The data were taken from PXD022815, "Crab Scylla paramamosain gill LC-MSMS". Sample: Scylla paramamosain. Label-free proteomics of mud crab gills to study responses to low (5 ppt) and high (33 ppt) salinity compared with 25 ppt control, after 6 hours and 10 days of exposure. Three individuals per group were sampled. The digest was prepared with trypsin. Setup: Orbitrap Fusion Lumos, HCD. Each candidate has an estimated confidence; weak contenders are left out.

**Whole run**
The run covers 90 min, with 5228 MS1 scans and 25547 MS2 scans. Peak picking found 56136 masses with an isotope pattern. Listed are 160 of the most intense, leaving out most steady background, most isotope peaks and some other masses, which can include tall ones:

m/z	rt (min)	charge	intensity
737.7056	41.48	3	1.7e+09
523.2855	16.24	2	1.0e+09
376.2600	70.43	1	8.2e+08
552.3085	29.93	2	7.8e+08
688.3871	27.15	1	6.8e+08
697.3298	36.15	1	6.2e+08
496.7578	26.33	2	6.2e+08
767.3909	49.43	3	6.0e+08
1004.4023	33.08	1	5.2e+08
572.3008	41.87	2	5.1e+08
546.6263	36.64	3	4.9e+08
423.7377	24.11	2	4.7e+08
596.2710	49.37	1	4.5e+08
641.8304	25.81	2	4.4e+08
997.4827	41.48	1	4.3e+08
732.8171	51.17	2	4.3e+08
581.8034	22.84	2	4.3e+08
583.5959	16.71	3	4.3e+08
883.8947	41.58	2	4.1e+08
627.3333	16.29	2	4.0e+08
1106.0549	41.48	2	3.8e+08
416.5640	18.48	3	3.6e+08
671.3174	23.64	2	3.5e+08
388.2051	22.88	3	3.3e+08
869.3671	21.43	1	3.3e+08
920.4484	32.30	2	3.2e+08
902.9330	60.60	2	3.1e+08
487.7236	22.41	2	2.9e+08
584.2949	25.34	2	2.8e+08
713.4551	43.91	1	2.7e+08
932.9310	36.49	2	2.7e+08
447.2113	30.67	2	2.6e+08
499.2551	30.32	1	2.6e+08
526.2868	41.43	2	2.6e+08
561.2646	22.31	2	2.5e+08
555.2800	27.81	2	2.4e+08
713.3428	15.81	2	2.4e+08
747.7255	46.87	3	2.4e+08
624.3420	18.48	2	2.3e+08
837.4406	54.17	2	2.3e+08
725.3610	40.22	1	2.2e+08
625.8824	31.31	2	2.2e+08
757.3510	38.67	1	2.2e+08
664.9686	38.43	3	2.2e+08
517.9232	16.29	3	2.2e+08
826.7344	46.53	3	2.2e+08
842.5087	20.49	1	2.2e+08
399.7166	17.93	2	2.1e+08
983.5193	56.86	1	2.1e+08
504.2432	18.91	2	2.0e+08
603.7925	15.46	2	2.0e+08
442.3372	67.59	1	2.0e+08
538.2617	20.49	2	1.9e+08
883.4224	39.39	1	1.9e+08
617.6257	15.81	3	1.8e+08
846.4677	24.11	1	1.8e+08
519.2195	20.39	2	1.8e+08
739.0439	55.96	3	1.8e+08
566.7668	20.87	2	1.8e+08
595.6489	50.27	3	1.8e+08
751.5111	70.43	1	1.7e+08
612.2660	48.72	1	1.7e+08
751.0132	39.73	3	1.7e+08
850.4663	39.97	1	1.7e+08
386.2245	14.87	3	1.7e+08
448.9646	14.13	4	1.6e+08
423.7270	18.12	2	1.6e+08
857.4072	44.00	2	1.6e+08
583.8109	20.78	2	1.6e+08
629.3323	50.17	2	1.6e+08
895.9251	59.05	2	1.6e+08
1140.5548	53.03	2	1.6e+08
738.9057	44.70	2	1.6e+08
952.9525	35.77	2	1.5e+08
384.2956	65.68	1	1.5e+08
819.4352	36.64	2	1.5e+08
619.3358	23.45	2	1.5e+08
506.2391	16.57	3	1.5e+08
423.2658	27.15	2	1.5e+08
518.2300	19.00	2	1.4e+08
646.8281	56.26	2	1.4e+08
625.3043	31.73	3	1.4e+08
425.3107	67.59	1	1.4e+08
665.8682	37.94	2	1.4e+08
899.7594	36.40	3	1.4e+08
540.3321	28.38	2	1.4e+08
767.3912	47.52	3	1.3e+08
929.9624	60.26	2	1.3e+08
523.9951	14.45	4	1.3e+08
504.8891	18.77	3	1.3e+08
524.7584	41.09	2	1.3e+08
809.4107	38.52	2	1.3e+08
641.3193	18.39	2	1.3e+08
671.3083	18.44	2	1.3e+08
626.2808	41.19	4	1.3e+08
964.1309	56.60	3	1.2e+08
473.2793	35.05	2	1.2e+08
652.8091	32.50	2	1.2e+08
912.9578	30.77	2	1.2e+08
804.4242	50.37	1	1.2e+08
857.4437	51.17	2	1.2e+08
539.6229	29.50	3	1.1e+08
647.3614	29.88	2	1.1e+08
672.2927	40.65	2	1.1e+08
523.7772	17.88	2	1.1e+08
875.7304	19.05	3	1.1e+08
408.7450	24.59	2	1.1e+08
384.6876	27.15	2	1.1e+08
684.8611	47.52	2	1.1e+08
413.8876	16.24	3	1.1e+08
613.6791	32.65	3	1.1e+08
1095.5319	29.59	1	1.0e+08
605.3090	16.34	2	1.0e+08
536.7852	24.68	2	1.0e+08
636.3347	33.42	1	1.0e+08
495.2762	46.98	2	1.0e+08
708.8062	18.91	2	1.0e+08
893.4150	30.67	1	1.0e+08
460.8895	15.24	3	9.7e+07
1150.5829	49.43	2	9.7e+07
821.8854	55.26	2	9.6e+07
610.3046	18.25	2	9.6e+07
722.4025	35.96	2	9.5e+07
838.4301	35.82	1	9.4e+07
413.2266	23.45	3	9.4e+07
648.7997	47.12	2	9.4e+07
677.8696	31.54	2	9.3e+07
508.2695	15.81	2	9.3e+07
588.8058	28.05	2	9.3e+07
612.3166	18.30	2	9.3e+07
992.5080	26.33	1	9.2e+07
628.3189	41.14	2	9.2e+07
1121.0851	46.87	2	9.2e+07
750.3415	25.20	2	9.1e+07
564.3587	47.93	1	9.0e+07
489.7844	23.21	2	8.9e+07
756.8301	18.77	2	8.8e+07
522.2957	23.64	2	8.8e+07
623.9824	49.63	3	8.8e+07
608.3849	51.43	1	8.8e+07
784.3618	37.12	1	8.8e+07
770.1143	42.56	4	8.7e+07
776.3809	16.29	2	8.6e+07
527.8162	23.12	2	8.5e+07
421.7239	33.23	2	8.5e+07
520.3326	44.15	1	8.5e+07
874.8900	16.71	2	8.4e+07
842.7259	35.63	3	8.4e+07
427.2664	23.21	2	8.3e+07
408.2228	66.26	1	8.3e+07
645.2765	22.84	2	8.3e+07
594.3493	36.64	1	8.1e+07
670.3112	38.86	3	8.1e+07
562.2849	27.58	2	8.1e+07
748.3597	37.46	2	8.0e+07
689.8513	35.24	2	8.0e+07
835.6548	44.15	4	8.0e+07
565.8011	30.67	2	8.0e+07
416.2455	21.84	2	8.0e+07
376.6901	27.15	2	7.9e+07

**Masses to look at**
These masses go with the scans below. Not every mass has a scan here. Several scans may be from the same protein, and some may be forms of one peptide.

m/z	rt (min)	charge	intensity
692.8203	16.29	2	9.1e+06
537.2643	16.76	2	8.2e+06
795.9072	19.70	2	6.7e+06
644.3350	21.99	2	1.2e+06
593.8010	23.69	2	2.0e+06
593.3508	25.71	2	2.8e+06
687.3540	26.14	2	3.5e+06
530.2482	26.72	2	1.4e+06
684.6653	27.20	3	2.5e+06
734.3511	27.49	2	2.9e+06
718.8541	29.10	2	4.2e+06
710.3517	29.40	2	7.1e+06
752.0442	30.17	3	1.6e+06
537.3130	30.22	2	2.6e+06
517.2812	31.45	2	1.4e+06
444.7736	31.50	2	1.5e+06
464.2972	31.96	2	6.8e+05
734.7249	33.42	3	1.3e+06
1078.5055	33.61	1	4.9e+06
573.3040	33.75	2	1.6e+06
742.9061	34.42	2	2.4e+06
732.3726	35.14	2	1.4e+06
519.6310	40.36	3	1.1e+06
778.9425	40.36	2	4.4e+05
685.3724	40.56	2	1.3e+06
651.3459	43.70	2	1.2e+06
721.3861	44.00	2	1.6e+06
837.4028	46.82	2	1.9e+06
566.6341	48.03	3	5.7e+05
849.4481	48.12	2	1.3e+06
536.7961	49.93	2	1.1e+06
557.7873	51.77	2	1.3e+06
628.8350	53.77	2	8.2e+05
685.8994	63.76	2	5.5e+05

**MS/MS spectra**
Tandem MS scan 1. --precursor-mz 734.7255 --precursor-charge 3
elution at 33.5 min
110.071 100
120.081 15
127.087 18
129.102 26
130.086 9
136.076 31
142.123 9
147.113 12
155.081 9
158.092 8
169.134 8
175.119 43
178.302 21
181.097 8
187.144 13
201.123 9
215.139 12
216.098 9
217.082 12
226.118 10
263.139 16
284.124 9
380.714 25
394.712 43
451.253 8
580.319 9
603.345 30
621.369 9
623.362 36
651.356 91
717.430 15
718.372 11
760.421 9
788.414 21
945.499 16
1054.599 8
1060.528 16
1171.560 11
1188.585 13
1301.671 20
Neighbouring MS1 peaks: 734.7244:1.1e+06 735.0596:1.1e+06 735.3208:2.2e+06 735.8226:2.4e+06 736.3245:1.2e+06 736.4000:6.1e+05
Peaks accounted for: y1 (175.119) | y5 (603.345) | y6 (718.372) | y8 (945.499) | y9 (1060.528) | y10 (1188.585) | y11 (1301.671) | b6 (580.319) | b7 (651.356) | b8 (788.414) | b8^2 (394.712) | b9^2 (451.253) | y1-17 (158.092) | y10-17 (1171.560) | a7 (623.362) | a8 (760.421) | int(PG-28) (127.087) | int(PG) (155.081) | int(IS) (201.123) | int(APG) (226.118) | imm(H) (110.071)
Candidate sequences:
- RPTAPGAHILQDQVDLISDR: secure, 99%

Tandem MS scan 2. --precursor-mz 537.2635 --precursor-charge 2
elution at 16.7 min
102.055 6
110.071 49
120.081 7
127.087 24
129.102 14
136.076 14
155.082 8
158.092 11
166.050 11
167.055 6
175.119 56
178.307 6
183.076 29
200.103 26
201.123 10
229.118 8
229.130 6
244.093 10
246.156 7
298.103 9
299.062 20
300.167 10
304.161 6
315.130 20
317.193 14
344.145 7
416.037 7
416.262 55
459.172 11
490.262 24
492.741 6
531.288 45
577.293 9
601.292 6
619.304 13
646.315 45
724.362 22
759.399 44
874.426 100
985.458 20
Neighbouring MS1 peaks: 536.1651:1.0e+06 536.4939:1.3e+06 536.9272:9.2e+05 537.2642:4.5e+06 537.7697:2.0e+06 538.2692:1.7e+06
Peaks accounted for: y1 (175.119) | y2 (246.156) | y3 (317.193) | y4 (416.262) | y5 (531.288) | y6 (646.315) | y7 (759.399) | y8 (874.426) | b2 (200.103) | b3 (315.130) | y1-17 (158.092) | y2-17 (229.130) | y3-17 (300.167) | y9-17 (985.458) | y9-18^2 (492.741) | b2-17 (183.076) | b3-17 (298.103) | int(DL-28) (201.123) | int(DL) (229.118) | int(QD) (244.093) | int(DLD) (344.145) | int(DLDD) (459.172)
Candidate sequences:
- AQDLDDVAAR: secure, 99%

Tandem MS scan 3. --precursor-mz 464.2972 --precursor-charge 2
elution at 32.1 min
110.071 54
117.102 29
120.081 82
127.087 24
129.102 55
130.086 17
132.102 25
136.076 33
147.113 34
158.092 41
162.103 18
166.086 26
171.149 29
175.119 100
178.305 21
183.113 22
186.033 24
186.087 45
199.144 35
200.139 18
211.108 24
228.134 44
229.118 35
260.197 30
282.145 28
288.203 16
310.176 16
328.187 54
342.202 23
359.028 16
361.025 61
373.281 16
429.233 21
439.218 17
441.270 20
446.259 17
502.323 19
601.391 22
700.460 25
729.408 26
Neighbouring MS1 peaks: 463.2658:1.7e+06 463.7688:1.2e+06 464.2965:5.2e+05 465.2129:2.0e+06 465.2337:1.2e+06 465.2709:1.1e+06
Peaks accounted for: y1 (147.113) | y2 (260.197) | y3 (373.281) | y4 (502.323) | y5 (601.391) | y6 (700.460) | b2 (228.134) | y1-18 (129.102) | y1-17 (130.086) | b2-17 (211.108) | b3-17 (310.176) | a2 (200.139) | int(VVE) (328.187) | int(VEL) (342.202) | int(VVEL) (441.270)
Candidate sequences:
- VQVVELIK: secure, 98%

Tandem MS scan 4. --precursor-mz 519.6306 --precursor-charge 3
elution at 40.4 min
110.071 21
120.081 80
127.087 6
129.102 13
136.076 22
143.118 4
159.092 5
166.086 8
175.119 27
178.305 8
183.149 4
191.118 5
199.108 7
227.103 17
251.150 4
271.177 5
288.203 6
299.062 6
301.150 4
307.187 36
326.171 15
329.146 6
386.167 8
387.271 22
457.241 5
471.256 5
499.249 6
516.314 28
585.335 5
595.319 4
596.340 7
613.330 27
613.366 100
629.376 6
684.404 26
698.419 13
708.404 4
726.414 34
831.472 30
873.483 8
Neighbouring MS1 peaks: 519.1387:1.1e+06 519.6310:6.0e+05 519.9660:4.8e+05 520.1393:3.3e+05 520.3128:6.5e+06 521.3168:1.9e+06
Peaks accounted for: y1 (175.119) | y2 (288.203) | y3 (387.271) | y4 (516.314) | y5 (613.366) | y5^2 (307.187) | y6 (684.404) | y7 (831.472) | b5 (457.241) | b7 (613.330) | b8 (726.414) | b9 (873.483) | y2-17 (271.177) | y5-17 (596.340) | b3-17 (326.171) | b7-18 (595.319) | b8-18 (708.404) | a7 (585.335) | a8 (698.419) | int(PE-28) (199.108) | int(PE) (227.103) | int(VN(+0.98)GG) (329.146) | imm(F) (120.081)
Candidate sequences:
- KVN(+0.98)GGVGIFAPEVIR: probable, 95%

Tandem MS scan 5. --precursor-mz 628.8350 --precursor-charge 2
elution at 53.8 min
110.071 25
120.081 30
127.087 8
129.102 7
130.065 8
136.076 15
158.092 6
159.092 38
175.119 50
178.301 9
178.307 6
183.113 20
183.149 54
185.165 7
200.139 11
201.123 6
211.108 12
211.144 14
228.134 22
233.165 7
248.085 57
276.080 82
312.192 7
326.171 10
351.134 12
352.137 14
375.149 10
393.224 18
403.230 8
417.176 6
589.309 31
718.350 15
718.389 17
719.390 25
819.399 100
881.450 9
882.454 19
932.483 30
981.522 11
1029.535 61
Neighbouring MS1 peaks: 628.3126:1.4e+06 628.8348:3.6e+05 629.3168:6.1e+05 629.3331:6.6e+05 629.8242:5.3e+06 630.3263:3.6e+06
Peaks accounted for: y1 (175.119) | y3 (403.230) | y4 (589.309) | y5 (718.350) | y6 (819.399) | y7 (932.483) | y8 (1029.535) | b2 (228.134) | y1-17 (158.092) | b2-17 (211.108) | a2 (200.139) | int(PI-28) (183.149) | int(PI) (211.144) | int(PIT) (312.192) | int(TEW) (417.176) | imm(W) (159.092)
Candidate sequences:
- LNPITEWLDR: secure, 99%

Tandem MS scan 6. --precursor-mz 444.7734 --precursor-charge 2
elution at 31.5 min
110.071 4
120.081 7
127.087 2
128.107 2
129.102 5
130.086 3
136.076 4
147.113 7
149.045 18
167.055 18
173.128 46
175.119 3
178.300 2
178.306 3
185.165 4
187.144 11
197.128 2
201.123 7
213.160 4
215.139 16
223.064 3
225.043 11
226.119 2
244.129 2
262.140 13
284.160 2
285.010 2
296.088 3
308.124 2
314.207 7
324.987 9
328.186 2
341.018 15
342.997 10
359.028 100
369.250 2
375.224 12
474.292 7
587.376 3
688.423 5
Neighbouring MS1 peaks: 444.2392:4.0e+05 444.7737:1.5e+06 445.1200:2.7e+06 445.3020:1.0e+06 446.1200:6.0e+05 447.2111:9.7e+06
Peaks accounted for: y1 (147.113) | y2 (262.140) | y3 (375.224) | y4 (474.292) | y5 (587.376) | y6 (688.423) | b2 (201.123) | y1-18 (129.102) | y1-17 (130.086) | y2-18 (244.129) | b3-18 (284.160) | a2 (173.128) | int(TLV) (314.207) | int(VLD) (328.186)
Candidate sequences:
- SLTLVLDK: secure, 99%

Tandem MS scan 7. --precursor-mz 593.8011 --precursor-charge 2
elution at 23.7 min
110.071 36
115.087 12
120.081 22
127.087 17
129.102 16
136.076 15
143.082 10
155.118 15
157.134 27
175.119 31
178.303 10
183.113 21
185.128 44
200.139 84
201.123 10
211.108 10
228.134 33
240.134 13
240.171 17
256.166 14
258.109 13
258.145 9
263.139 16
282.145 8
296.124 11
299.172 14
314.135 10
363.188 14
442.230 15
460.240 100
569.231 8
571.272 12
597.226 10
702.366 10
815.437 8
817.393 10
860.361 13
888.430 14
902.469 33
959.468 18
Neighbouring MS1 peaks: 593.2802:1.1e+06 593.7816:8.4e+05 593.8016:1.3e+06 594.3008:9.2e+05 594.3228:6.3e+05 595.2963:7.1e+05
Peaks accounted for: y3 (363.188) | y4 (460.240) | y6 (702.366) | y7 (817.393) | y8 (888.430) | y9 (959.468) | b2 (228.134) | b3 (299.172) | y1-18 (129.102) | y2-18 (258.145) | y4-18 (442.230) | y5-18 (571.272) | b2-17 (211.108) | b3-17 (282.145) | a2 (200.139) | int(AA-28) (115.087) | int(AA) (143.082) | int(LA-28) (157.134) | int(LA) (185.128) | int(LAA) (256.166) | int(AAD) (258.109) | int(EPS-18) (296.124) | int(EPS) (314.135)
Candidate sequences:
- NLAADLEPSEK: secure, 99%

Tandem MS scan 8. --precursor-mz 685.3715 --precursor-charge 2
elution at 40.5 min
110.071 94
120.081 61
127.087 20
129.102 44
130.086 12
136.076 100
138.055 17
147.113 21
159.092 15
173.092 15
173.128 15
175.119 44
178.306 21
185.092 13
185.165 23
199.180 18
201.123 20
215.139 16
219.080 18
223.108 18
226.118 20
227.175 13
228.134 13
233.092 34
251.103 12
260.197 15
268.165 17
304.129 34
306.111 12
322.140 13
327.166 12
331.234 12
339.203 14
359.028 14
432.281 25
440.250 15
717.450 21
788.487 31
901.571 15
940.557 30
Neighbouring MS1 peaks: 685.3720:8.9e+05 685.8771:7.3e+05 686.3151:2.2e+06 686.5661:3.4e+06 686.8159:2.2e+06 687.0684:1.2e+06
Peaks accounted for: y1 (147.113) | y2 (260.197) | y3 (331.234) | y4 (432.281) | y7 (717.450) | y8 (788.487) | y9 (901.571) | b2 (251.103) | b3 (322.140) | y1-18 (129.102) | y1-17 (130.086) | b2-18 (233.092) | b3-18 (304.129) | a2 (223.108) | int(SAM(+15.99)) (306.111) | imm(Y) (136.076)
Candidate sequences:
- YSAM(+15.99)IATAITALK: secure, 99%

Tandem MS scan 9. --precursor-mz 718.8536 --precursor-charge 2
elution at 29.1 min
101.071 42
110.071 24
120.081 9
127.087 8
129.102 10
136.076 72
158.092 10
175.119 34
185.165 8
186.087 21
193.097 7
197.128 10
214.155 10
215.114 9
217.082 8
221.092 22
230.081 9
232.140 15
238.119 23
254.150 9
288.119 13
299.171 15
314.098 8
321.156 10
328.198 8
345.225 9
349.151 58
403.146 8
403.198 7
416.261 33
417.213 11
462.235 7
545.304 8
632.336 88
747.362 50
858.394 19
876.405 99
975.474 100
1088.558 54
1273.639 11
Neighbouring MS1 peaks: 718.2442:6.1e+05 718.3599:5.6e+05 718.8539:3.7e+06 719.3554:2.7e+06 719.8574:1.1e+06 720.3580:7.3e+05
Peaks accounted for: y1 (175.119) | y2 (232.140) | y3 (345.225) | y4 (416.261) | y5 (545.304) | y6 (632.336) | y7 (747.362) | y8 (876.405) | y9 (975.474) | y10 (1088.558) | y12 (1273.639) | b2 (221.092) | b3 (349.151) | b4 (462.235) | y1-17 (158.092) | y2-17 (215.114) | y3-17 (328.198) | y8-18 (858.394) | a2 (193.097) | a3 (321.156) | int(GQ) (186.087) | int(SE) (217.082) | int(SEA) (288.119) | int(GQL) (299.171) | int(DSEA) (403.146) | imm(Q) (101.071) | imm(Y) (136.076)
Candidate sequences:
- YGQLVEDSEALGR: secure, 99%

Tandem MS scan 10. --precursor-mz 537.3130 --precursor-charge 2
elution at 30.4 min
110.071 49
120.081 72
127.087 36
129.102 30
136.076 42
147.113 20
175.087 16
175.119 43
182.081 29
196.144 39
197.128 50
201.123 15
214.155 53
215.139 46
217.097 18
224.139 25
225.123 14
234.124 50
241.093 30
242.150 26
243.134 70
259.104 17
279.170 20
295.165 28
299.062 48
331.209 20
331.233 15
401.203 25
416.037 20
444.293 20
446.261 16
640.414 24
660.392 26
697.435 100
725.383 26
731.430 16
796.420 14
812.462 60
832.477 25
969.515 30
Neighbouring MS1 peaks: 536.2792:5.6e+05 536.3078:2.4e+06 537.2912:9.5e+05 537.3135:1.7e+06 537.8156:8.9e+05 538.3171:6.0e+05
Peaks accounted for: y1 (147.113) | y3 (331.233) | y4 (446.261) | y6 (660.392) | y7 (731.430) | y8 (832.477) | b2 (242.150) | y1-18 (129.102) | b2-18 (224.139) | b2-17 (225.123) | b7-18 (725.383) | b8-18 (796.420) | a2 (214.155) | int(ATLD) (401.203)
Candidate sequences:
- QLTATLDAIK: secure, 99%
Another precursor seems to contribute: NFDGPVIGVR (2+), giving y1 (175.119) | y3 (331.209) | y4 (444.293) | y6 (640.414) | y7 (697.435) | y8 (812.462)

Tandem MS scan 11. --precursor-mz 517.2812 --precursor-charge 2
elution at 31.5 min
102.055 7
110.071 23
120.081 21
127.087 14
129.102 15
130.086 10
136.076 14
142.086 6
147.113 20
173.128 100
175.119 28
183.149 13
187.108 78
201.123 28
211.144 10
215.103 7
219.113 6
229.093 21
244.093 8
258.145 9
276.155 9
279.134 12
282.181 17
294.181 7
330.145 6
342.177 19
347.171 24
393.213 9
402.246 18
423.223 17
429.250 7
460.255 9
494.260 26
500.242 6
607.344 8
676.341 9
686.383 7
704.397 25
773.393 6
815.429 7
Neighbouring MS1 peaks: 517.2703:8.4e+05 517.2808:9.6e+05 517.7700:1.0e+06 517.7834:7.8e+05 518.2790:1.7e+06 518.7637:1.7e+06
Peaks accounted for: y1 (147.113) | y2 (276.155) | y3 (423.223) | y4 (494.260) | y5 (607.344) | y6 (704.397) | b2 (201.123) | y1-18 (129.102) | y1-17 (130.086) | y2-18 (258.145) | y6-18 (686.383) | y7-18 (815.429) | a2 (173.128) | int(PI-28) (183.149) | int(PI) (211.144) | int(AF) (219.113) | int(PIA) (282.181) | int(PIAF) (429.250) | imm(E) (102.055) | imm(F) (120.081)
Candidate sequences:
- SLEPIAFEK: secure, 99%

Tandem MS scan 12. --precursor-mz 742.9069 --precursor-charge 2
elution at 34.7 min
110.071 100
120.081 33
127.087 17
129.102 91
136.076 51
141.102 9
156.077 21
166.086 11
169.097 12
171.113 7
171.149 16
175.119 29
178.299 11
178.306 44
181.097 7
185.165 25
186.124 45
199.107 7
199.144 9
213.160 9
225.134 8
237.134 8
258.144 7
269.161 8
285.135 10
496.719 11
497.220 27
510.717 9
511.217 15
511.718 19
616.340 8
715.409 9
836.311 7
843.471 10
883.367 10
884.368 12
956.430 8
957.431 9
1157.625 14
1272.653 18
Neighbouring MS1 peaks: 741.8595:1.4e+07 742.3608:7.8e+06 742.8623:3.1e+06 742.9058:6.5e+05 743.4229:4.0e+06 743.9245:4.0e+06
Peaks accounted for: y1 (175.119) | y5 (616.340) | y6 (715.409) | y7 (843.471) | y11 (1157.625) | y12 (1272.653) | b2 (213.160) | a2 (185.165)
Candidate sequences:
- IVDGGSLQVVNVER: probable, 90%

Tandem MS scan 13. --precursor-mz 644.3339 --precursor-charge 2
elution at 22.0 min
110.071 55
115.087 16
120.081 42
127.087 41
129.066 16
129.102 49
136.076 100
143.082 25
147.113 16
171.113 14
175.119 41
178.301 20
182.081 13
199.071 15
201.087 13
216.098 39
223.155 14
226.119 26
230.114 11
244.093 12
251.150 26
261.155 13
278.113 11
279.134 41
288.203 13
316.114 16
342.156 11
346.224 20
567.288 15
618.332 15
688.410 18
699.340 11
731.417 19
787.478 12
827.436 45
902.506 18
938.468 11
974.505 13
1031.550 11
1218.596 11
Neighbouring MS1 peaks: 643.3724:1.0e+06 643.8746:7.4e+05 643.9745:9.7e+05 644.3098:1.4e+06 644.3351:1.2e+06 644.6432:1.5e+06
Peaks accounted for: nothing assigned
Candidate sequences: no confident match

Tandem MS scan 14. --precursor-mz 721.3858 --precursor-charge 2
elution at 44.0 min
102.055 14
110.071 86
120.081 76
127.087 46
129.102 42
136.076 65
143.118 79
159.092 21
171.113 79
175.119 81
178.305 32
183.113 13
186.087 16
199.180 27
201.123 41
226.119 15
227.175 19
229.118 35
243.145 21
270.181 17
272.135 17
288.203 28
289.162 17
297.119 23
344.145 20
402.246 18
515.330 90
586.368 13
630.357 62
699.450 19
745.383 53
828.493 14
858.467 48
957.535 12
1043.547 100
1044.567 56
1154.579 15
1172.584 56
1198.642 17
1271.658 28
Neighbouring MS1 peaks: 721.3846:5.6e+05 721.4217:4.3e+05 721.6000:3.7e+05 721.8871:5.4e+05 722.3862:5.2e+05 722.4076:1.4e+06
Peaks accounted for: y1 (175.119) | y2 (289.162) | y3 (402.246) | y4 (515.330) | y5 (630.357) | y6 (745.383) | y7 (858.467) | y9 (1043.547) | y10 (1172.584) | y11 (1271.658) | b2 (171.113) | b3 (270.181) | y2-17 (272.135) | y10-18 (1154.579) | a2 (143.118) | int(GQ) (186.087) | int(LL-28) (199.180) | int(VE-28) (201.123) | int(LL) (227.175) | int(VE) (229.118) | int(LDD) (344.145) | imm(E) (102.055)
Candidate sequences:
- AVVEGQLDDLLNR: secure, 99%

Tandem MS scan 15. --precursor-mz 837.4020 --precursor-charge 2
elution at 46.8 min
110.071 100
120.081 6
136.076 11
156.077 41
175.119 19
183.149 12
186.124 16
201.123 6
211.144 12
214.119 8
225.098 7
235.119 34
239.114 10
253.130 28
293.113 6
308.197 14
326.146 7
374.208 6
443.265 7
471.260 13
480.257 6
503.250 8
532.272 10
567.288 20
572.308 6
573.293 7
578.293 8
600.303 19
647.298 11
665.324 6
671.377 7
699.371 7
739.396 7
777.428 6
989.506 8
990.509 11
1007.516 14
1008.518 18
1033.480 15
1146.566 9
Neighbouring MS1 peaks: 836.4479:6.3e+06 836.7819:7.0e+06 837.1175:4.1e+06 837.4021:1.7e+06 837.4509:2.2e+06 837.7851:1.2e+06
Peaks accounted for: y1 (175.119) | y4 (532.272) | y5 (647.298) | y9 (1033.480) | y10 (1146.566) | b2 (214.119) | b3-18 (253.130) | a2 (186.124)
Candidate sequences:
- NVGQELSALDDELDR: probable, 90%

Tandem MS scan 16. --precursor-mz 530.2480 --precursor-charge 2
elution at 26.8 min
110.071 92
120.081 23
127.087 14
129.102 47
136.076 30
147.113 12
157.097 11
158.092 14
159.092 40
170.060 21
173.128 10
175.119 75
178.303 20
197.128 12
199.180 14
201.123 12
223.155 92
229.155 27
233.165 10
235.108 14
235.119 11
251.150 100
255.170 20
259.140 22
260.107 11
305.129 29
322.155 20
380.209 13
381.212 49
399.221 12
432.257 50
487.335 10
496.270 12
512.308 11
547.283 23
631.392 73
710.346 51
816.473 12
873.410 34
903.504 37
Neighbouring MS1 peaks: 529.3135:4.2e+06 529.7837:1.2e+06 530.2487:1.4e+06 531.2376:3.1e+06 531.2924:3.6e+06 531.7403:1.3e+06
Peaks accounted for: y1 (175.119) | y4 (432.257) | y5 (547.283) | y6 (710.346) | y7 (873.410) | y1-17 (158.092) | a2 (322.155) | imm(Y) (136.076) | imm(W) (159.092)
Candidate sequences:
- WYYDASVR: probable, 95%

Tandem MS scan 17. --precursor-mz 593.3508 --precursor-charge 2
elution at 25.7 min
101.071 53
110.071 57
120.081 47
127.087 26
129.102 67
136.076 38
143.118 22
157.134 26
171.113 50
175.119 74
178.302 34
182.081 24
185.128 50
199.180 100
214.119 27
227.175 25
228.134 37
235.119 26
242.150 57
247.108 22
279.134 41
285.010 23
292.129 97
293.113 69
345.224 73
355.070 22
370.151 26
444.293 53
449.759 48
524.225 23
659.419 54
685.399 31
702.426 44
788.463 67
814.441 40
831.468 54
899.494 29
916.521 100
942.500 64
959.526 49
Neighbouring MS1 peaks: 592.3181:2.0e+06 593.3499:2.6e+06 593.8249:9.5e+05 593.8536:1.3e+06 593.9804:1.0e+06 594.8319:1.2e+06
Peaks accounted for: y1 (175.119) | y3 (345.224) | y4 (444.293) | y6 (702.426) | y7 (831.468) | y8 (959.526) | b2 (227.175) | y6-17 (685.399) | y7-17 (814.441) | y8-17 (942.500) | a2 (199.180) | imm(Q) (101.071)
Candidate sequences:
- LLQESK(+43.01)VGLR: probable, 90%

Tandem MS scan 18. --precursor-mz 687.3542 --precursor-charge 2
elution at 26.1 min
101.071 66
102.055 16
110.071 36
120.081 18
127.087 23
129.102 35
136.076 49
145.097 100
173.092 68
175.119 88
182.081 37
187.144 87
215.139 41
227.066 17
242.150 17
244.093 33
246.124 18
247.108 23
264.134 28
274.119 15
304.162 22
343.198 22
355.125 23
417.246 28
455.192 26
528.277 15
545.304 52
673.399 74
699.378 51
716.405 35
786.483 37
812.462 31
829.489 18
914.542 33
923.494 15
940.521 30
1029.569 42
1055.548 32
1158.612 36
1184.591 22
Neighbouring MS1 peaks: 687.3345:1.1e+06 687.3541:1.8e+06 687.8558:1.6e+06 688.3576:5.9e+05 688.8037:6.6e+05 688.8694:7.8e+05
Peaks accounted for: nothing assigned
Candidate sequences: unassigned

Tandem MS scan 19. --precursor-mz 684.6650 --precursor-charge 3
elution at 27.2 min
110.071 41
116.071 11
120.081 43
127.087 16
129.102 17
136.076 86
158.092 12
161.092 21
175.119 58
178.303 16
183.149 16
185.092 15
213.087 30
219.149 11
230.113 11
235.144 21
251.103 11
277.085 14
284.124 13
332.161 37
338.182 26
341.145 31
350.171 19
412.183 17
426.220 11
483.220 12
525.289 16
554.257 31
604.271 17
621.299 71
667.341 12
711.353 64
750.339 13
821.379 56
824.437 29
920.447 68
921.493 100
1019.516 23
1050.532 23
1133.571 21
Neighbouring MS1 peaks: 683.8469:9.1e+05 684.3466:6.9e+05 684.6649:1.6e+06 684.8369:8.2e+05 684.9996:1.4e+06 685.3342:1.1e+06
Peaks accounted for: y1 (175.119) | y3 (426.220) | y4 (525.289) | y6 (711.353) | y7 (824.437) | y8 (921.493) | y9 (1050.532) | y1-17 (158.092) | y10-64 (1133.571) | a2 (161.092) | int(PDQ) (341.145) | int(PDQA) (412.183) | int(PDQAA) (483.220) | int(PDQAAA) (554.257) | imm(H) (110.071)
Candidate sequences:
- TSPDQAAAIM(+15.99)EPLGEVNHR: probable, 90%

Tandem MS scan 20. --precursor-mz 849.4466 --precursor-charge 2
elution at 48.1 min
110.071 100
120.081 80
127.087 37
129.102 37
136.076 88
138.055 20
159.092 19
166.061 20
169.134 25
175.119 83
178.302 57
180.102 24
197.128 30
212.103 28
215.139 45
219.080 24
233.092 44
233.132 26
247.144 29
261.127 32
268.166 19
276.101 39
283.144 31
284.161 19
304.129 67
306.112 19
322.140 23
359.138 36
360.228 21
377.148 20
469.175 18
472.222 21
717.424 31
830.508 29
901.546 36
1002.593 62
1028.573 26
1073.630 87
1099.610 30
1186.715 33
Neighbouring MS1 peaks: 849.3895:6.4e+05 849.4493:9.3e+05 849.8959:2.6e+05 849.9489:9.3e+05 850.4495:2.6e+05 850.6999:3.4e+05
Peaks accounted for: nothing assigned
Candidate sequences: no reliable match

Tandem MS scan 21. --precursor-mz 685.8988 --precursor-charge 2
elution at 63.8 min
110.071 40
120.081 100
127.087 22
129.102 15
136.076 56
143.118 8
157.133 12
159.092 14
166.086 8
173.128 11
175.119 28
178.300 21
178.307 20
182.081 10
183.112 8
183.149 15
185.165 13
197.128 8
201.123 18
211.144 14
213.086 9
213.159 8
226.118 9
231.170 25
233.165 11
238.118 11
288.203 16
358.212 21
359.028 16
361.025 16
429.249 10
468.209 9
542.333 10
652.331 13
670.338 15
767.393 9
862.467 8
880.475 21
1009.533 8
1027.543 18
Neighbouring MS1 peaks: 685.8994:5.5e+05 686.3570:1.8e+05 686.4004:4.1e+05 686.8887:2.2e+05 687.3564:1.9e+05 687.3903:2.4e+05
Peaks accounted for: y2 (231.170) | b7 (670.338) | b8 (767.393) | b9 (880.475) | b10 (1027.543) | y2-18 (213.159) | b7-18 (652.331) | b9-18 (862.467) | b10-18 (1009.533) | a2 (157.133) | int(PLF) (358.212) | imm(F) (120.081)
Candidate sequences:
- ALGPTTEPLFIVL: probable, 90%

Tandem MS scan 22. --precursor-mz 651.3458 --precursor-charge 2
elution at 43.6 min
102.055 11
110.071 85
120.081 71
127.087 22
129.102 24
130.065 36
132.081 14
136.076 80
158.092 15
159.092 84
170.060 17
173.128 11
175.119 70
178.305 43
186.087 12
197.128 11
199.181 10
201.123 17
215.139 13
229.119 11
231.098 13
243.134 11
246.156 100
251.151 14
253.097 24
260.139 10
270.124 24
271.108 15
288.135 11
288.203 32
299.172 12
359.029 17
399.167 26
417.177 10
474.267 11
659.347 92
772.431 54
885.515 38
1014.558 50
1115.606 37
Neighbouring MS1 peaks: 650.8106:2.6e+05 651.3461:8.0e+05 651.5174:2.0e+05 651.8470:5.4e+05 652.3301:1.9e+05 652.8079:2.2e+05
Peaks accounted for: y1 (175.119) | y2 (246.156) | y4 (474.267) | y6 (659.347) | y7 (772.431) | y8 (885.515) | y9 (1014.558) | y10 (1115.606) | b2 (288.135) | b3 (417.177) | y1-17 (158.092) | b2-18 (270.124) | b3-18 (399.167) | a2 (260.139) | int(GQ) (186.087) | int(LD-28) (201.123) | int(EL-28) (215.139) | int(LD) (229.119) | int(TE) (231.098) | int(EL) (243.134) | int(IGQ) (299.172) | imm(E) (102.055) | imm(W) (159.092)
Candidate sequences:
- WTELIGQLDAR: secure, 99%

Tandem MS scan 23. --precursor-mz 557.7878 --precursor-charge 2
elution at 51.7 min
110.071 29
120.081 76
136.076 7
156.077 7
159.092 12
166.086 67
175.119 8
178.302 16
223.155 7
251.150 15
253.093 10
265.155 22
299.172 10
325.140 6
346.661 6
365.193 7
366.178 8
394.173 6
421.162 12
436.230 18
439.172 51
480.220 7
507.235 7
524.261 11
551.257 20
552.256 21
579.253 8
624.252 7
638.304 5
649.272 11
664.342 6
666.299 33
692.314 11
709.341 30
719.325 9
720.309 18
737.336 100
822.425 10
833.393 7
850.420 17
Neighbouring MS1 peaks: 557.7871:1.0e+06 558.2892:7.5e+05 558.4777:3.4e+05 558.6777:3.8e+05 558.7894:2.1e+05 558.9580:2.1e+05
Peaks accounted for: y1 (166.086) | y2 (265.155) | b3 (439.172) | b4 (552.256) | b5 (666.299) | b6 (737.336) | b7 (850.420) | b3-18 (421.162) | b5-17 (649.272) | b5-17^2 (325.140) | b6-18 (719.325) | b6-17 (720.309) | b7-17 (833.393) | a4 (524.261) | a5 (638.304) | a6 (709.341) | a7 (822.425) | int(HL-28) (223.155) | int(HL) (251.150) | int(DH) (253.093) | int(LNA) (299.172) | int(HLN) (365.193) | int(DHL) (366.178) | int(HLNA) (436.230) | int(DHLN) (480.220) | imm(H) (110.071) | imm(F) (120.081) | imm(W) (159.092)
Candidate sequences:
- WDHLNAIVF: secure, 99%

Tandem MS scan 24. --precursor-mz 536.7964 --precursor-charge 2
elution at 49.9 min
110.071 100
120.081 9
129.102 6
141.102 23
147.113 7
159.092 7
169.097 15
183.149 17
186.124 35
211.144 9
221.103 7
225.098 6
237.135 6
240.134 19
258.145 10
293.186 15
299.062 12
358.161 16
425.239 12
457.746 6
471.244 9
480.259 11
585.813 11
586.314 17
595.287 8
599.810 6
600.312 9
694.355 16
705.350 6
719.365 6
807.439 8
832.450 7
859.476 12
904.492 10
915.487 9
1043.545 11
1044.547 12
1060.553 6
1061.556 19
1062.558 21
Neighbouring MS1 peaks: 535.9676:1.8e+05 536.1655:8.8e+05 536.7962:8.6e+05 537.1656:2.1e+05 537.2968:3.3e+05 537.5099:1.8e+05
Peaks accounted for: y1 (147.113) | y3 (480.259) | y4 (595.287) | y5 (694.355) | y6 (807.439) | y7 (904.492) | b2 (169.097) | y1-18 (129.102) | a2 (141.102) | int(PIVD) (425.239) | imm(F) (120.081) | imm(W) (159.092)
Candidate sequences:
- PAPIVDWFK: probable, 90%

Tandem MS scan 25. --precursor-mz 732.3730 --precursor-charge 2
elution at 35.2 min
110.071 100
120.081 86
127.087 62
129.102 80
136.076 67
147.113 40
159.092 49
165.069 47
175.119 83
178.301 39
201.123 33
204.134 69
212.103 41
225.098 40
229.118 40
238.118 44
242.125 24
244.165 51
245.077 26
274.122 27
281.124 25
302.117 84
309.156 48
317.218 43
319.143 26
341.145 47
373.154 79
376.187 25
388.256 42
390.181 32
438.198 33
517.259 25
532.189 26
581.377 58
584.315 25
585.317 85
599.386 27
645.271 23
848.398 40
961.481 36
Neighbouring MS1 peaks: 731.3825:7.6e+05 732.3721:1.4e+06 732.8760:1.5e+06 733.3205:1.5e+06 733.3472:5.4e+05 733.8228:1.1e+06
Peaks accounted for: y1 (147.113) | y2 (204.134) | y3 (317.218) | y4 (388.256) | y8 (848.398) | b2 (319.143) | b3 (390.181) | y1-18 (129.102) | b2-17 (302.117) | b3-17 (373.154)
Candidate sequences:
- M(+15.99)K(+43.01)ALLDETDALGK: favoured, 80%
- (+43.01)-M(+15.99)KALLDETDALGK: outside chance, 5%

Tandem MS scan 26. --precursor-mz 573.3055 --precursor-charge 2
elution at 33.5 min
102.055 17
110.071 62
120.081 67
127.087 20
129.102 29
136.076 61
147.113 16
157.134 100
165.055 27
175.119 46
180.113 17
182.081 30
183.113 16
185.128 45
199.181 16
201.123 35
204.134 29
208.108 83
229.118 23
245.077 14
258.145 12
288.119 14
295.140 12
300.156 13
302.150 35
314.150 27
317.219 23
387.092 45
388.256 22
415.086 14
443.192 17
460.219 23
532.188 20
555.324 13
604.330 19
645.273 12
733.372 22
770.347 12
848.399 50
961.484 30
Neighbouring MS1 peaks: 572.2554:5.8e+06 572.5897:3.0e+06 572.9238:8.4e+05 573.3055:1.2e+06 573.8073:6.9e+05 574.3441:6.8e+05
Peaks accounted for: y1 (147.113) | y2 (204.134) | y3 (317.219) | y4 (388.256) | y6 (604.330) | y7 (733.372) | y8 (848.399) | y9 (961.484) | b2 (185.128) | y1-18 (129.102) | a2 (157.134) | int(TDA) (288.119) | int(DAL) (300.156) | imm(E) (102.055)
Candidate sequences:
- ALLDETDALGK: secure, 99%

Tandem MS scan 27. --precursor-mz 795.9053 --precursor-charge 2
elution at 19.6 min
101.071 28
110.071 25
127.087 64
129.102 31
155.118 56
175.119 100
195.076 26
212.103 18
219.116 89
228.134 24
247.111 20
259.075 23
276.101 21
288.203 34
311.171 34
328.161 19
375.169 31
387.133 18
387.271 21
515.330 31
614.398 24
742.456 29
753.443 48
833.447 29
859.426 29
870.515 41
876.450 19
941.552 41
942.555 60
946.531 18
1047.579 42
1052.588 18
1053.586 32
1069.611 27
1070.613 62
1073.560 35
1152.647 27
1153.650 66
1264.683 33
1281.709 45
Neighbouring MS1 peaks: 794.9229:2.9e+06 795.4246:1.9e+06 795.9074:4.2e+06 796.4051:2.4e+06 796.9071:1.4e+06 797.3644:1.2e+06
Peaks accounted for: y1 (175.119) | y2 (288.203) | y3 (387.271) | y4 (515.330) | y5 (614.398) | y6 (742.456) | y7 (870.515) | y8 (941.552) | y9 (1069.611) | b2 (247.111) | b3 (375.169) | y9-17 (1052.588) | y10-64 (1152.647) | b3-64 (311.171) | a2 (219.116) | int(QAQ) (328.161) | imm(Q) (101.071)
Candidate sequences:
- M(+15.99)VQM(+15.99)QAQQVQVLR: secure, 99%

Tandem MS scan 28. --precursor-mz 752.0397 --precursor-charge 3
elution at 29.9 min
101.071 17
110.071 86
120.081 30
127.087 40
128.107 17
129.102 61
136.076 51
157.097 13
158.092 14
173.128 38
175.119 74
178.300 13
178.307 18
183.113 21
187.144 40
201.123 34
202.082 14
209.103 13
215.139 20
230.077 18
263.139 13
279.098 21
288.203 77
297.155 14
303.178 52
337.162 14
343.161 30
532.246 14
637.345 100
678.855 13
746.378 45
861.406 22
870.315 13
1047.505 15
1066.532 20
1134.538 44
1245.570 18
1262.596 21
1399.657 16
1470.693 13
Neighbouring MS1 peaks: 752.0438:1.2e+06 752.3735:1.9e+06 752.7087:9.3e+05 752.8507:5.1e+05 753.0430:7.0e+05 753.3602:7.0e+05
Peaks accounted for: y1 (175.119) | y3 (303.178) | y5 (532.246) | y7 (746.378) | y8 (861.406) | y10 (1047.505) | y11 (1134.538) | y12 (1262.596) | y13 (1399.657) | y14 (1470.693) | b2 (201.123) | y1-17 (158.092) | y12-17 (1245.570) | b2-18 (183.113) | a2 (173.128) | int(TI-28) (187.144) | int(ND-28) (202.082) | int(AH) (209.103) | int(TI) (215.139) | int(ND) (230.077) | int(QAH) (337.162) | int(IND) (343.161) | imm(Q) (101.071) | imm(H) (110.071)
Candidate sequences:
- VTINDIQAHQSSVDTLNDAGR: secure, 99%

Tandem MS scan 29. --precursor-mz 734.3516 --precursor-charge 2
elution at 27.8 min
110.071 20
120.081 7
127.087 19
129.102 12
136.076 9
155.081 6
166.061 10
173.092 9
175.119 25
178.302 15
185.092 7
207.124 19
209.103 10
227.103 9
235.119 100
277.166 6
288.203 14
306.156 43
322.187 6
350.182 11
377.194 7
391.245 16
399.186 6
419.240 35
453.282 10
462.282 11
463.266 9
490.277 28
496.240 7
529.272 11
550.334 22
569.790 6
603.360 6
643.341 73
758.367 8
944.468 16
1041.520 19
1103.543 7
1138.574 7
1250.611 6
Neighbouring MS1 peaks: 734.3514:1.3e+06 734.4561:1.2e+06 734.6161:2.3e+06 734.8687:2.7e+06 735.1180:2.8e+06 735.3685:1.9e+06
Peaks accounted for: y1 (175.119) | y2 (288.203) | y5 (643.341) | y6 (758.367) | y8 (944.468) | y9 (1041.520) | y10 (1138.574) | y10^2 (569.790) | a2 (173.092) | int(PSVD) (399.186) | int(PPSVD) (496.240)
Candidate sequences:
- EAEPPSVDPEEIR: secure, 99%

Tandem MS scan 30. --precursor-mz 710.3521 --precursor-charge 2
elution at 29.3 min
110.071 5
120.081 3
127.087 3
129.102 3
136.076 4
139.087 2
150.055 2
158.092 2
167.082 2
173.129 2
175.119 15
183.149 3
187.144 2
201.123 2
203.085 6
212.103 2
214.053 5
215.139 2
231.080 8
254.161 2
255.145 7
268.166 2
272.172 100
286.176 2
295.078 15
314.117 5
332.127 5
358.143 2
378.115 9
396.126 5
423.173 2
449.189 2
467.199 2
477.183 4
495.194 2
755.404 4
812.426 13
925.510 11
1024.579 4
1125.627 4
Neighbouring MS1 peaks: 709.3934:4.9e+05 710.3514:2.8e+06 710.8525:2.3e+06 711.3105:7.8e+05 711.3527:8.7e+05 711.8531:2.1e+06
Peaks accounted for: y1 (175.119) | y2 (272.172) | y7 (755.404) | y8 (812.426) | y9 (925.510) | y10 (1024.579) | y11 (1125.627) | b2 (295.078) | b3 (396.126) | b4 (495.194) | y1-17 (158.092) | y2-18 (254.161) | y2-17 (255.145) | b2-64 (231.080) | b3-64 (332.127) | b3-18 (378.115) | b4-18 (477.183) | a4 (467.199) | int(TV-28) (173.129) | int(TV) (201.123) | int(LGP) (268.166)
Candidate sequences:
- M(+15.99)M(+15.99)TVLGPIASDPR: secure, 99%

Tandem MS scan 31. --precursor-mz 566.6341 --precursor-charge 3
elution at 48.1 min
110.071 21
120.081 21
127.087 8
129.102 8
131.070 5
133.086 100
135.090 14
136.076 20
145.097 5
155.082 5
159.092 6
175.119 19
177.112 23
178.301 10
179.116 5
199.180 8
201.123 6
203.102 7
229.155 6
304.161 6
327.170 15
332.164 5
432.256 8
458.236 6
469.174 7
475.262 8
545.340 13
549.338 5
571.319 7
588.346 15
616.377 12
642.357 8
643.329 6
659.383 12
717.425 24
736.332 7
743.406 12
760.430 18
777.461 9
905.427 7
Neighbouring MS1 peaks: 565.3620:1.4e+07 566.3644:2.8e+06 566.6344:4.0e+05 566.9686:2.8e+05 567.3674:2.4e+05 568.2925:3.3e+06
Relative to scan 8, this peptide measures about 328.15 Da heavier. Moved by the same mass: that scan's y1 to 475.262 (y3 here), y2 to 588.346 (y4 here), y3 to 659.383 (y5 here), y4 to 760.430 (y6 here).
Peaks accounted for: y1 (175.119) | y2 (304.161) | y3 (475.262) | y4 (588.346) | y5 (659.383) | y6 (760.430) | b4 (469.174) | y3-17 (458.236) | y4-17 (571.319) | y5-17 (642.357) | y6-17 (743.406) | b7-18 (736.332) | int(AM(+15.99)I) (332.164) | imm(Y) (136.076)
Candidate sequences:
- YSAM(+15.99)IATAITALK(+43.01)ER: probable, 90%

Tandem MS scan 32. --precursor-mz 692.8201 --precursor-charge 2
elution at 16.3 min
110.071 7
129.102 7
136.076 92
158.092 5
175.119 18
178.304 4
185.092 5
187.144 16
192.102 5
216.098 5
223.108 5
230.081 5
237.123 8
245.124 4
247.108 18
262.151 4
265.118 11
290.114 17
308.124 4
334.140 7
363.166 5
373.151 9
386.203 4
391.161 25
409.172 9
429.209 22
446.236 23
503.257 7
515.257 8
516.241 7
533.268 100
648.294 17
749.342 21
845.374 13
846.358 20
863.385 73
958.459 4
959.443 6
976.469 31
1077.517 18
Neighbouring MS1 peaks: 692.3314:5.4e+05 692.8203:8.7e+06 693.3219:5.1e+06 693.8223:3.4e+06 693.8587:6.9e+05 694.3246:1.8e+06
Peaks accounted for: y1 (175.119) | y2 (262.151) | y4 (446.236) | y5 (533.268) | y6 (648.294) | y7 (749.342) | y8 (863.385) | y9 (976.469) | y10 (1077.517) | b3 (308.124) | b4 (409.172) | y1-17 (158.092) | y2-17 (245.124) | y4-17 (429.209) | y5-18 (515.257) | y5-17 (516.241) | y8-18 (845.374) | y8-17 (846.358) | y9-18 (958.459) | y9-17 (959.443) | b3-18 (290.114) | b4-18 (391.161) | int(SP) (185.092) | int(NT) (216.098) | int(YT-28) (237.123) | int(YT-18) (247.108) | int(YT) (265.118) | imm(Y) (136.076)
Candidate sequences:
- GSYTINTDSPSSR: secure, 99%

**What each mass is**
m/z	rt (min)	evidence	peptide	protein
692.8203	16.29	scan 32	GSYTINTDSPSSR	Papilin (A0AAW0U5C0)
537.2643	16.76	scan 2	AQDLDDVAAR	Dystonin (A0AAW0SHI8)
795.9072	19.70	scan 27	M(+15.99)VQM(+15.99)QAQQVQVLR	Dystonin (A0AAW0SHI8)
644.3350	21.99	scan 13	unknown	-
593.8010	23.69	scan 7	NLAADLEPSEK	Dystonin (A0AAW0SHI8)
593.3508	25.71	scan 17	LLQESK(+43.01)VGLR	Dystonin (A0AAW0SHI8)
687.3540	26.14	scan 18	unknown	-
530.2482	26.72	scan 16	WYYDASVR	Papilin (A0AAW0U5C0)
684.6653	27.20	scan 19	TSPDQAAAIM(+15.99)EPLGEVNHR	Dystonin (A0AAW0SHI8)
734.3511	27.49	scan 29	EAEPPSVDPEEIR	Dystonin (A0AAW0SHI8)
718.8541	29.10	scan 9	YGQLVEDSEALGR	Dystonin (A0AAW0SHI8)
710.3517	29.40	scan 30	M(+15.99)M(+15.99)TVLGPIASDPR	Dystonin (A0AAW0SHI8)
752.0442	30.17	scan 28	VTINDIQAHQSSVDTLNDAGR	Dystonin (A0AAW0SHI8)
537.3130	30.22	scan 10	QLTATLDAIK	Dystonin (A0AAW0SHI8)
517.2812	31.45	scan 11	SLEPIAFEK	Dystonin (A0AAW0SHI8)
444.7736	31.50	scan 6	SLTLVLDK	Dystonin (A0AAW0SHI8)
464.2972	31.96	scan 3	VQVVELIK	Dystonin (A0AAW0SHI8)
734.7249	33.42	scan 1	RPTAPGAHILQDQVDLISDR	Dystonin (A0AAW0SHI8)
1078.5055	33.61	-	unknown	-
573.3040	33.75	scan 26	ALLDETDALGK	Dystonin (A0AAW0SHI8)
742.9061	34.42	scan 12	IVDGGSLQVVNVER	Papilin (A0AAW0U5C0)
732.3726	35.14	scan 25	M(+15.99)K(+43.01)ALLDETDALGK (site uncertain)	Dystonin (A0AAW0SHI8)
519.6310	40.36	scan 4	KVN(+0.98)GGVGIFAPEVIR	Papilin (A0AAW0U5C0)
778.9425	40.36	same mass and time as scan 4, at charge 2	KVN(+0.98)GGVGIFAPEVIR	Papilin (A0AAW0U5C0)
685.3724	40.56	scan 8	YSAM(+15.99)IATAITALK	Histone H1-like protein (D2DSM6)
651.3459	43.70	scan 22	WTELIGQLDAR	Dystonin (A0AAW0SHI8)
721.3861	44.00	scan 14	AVVEGQLDDLLNR	Dystonin (A0AAW0SHI8)
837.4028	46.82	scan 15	NVGQELSALDDELDR	Dystonin (A0AAW0SHI8)
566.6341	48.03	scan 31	YSAM(+15.99)IATAITALK(+43.01)ER	Histone H1-like protein (D2DSM6)
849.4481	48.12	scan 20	unknown	-
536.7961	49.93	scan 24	PAPIVDWFK	-
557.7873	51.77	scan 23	WDHLNAIVF	Dystonin (A0AAW0SHI8)
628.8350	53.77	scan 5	LNPITEWLDR	Dystonin (A0AAW0SHI8)
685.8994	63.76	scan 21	ALGPTTEPLFIVL	Papilin (A0AAW0U5C0)

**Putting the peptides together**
- Scans 1, 2, 3, 5, 6, 7, 9, 10, 11, 14, 15, 17, 19, 22, 23, 25, 26, 27, 28, 29 and 30: 21 peptides of Dystonin (O3P69_016548, A0AAW0SHI8). These scans cover residues 75-82, 125-132, 134-153, 191-216, 261-271, 466-475, 522-530, 586-594, 597-606, 647-659, 726-740, 1002-1025, 1054-1063, 1135-1157, 1391-1403, 1880-1898 and 1963-1983 of its 2995 residues.
- Scans 4, 12, 16, 21 and 32: 5 peptides of Papilin (O3P69_006372, A0AAW0U5C0). These scans cover residues 316-343, 1792-1799, 2045-2057 and 2060-2073 of its 2298 residues.
- Scans 8 and 31: 2 peptides of Histone H1-like protein (D2DSM6). These scans cover residues 26-40 of its 51 residues.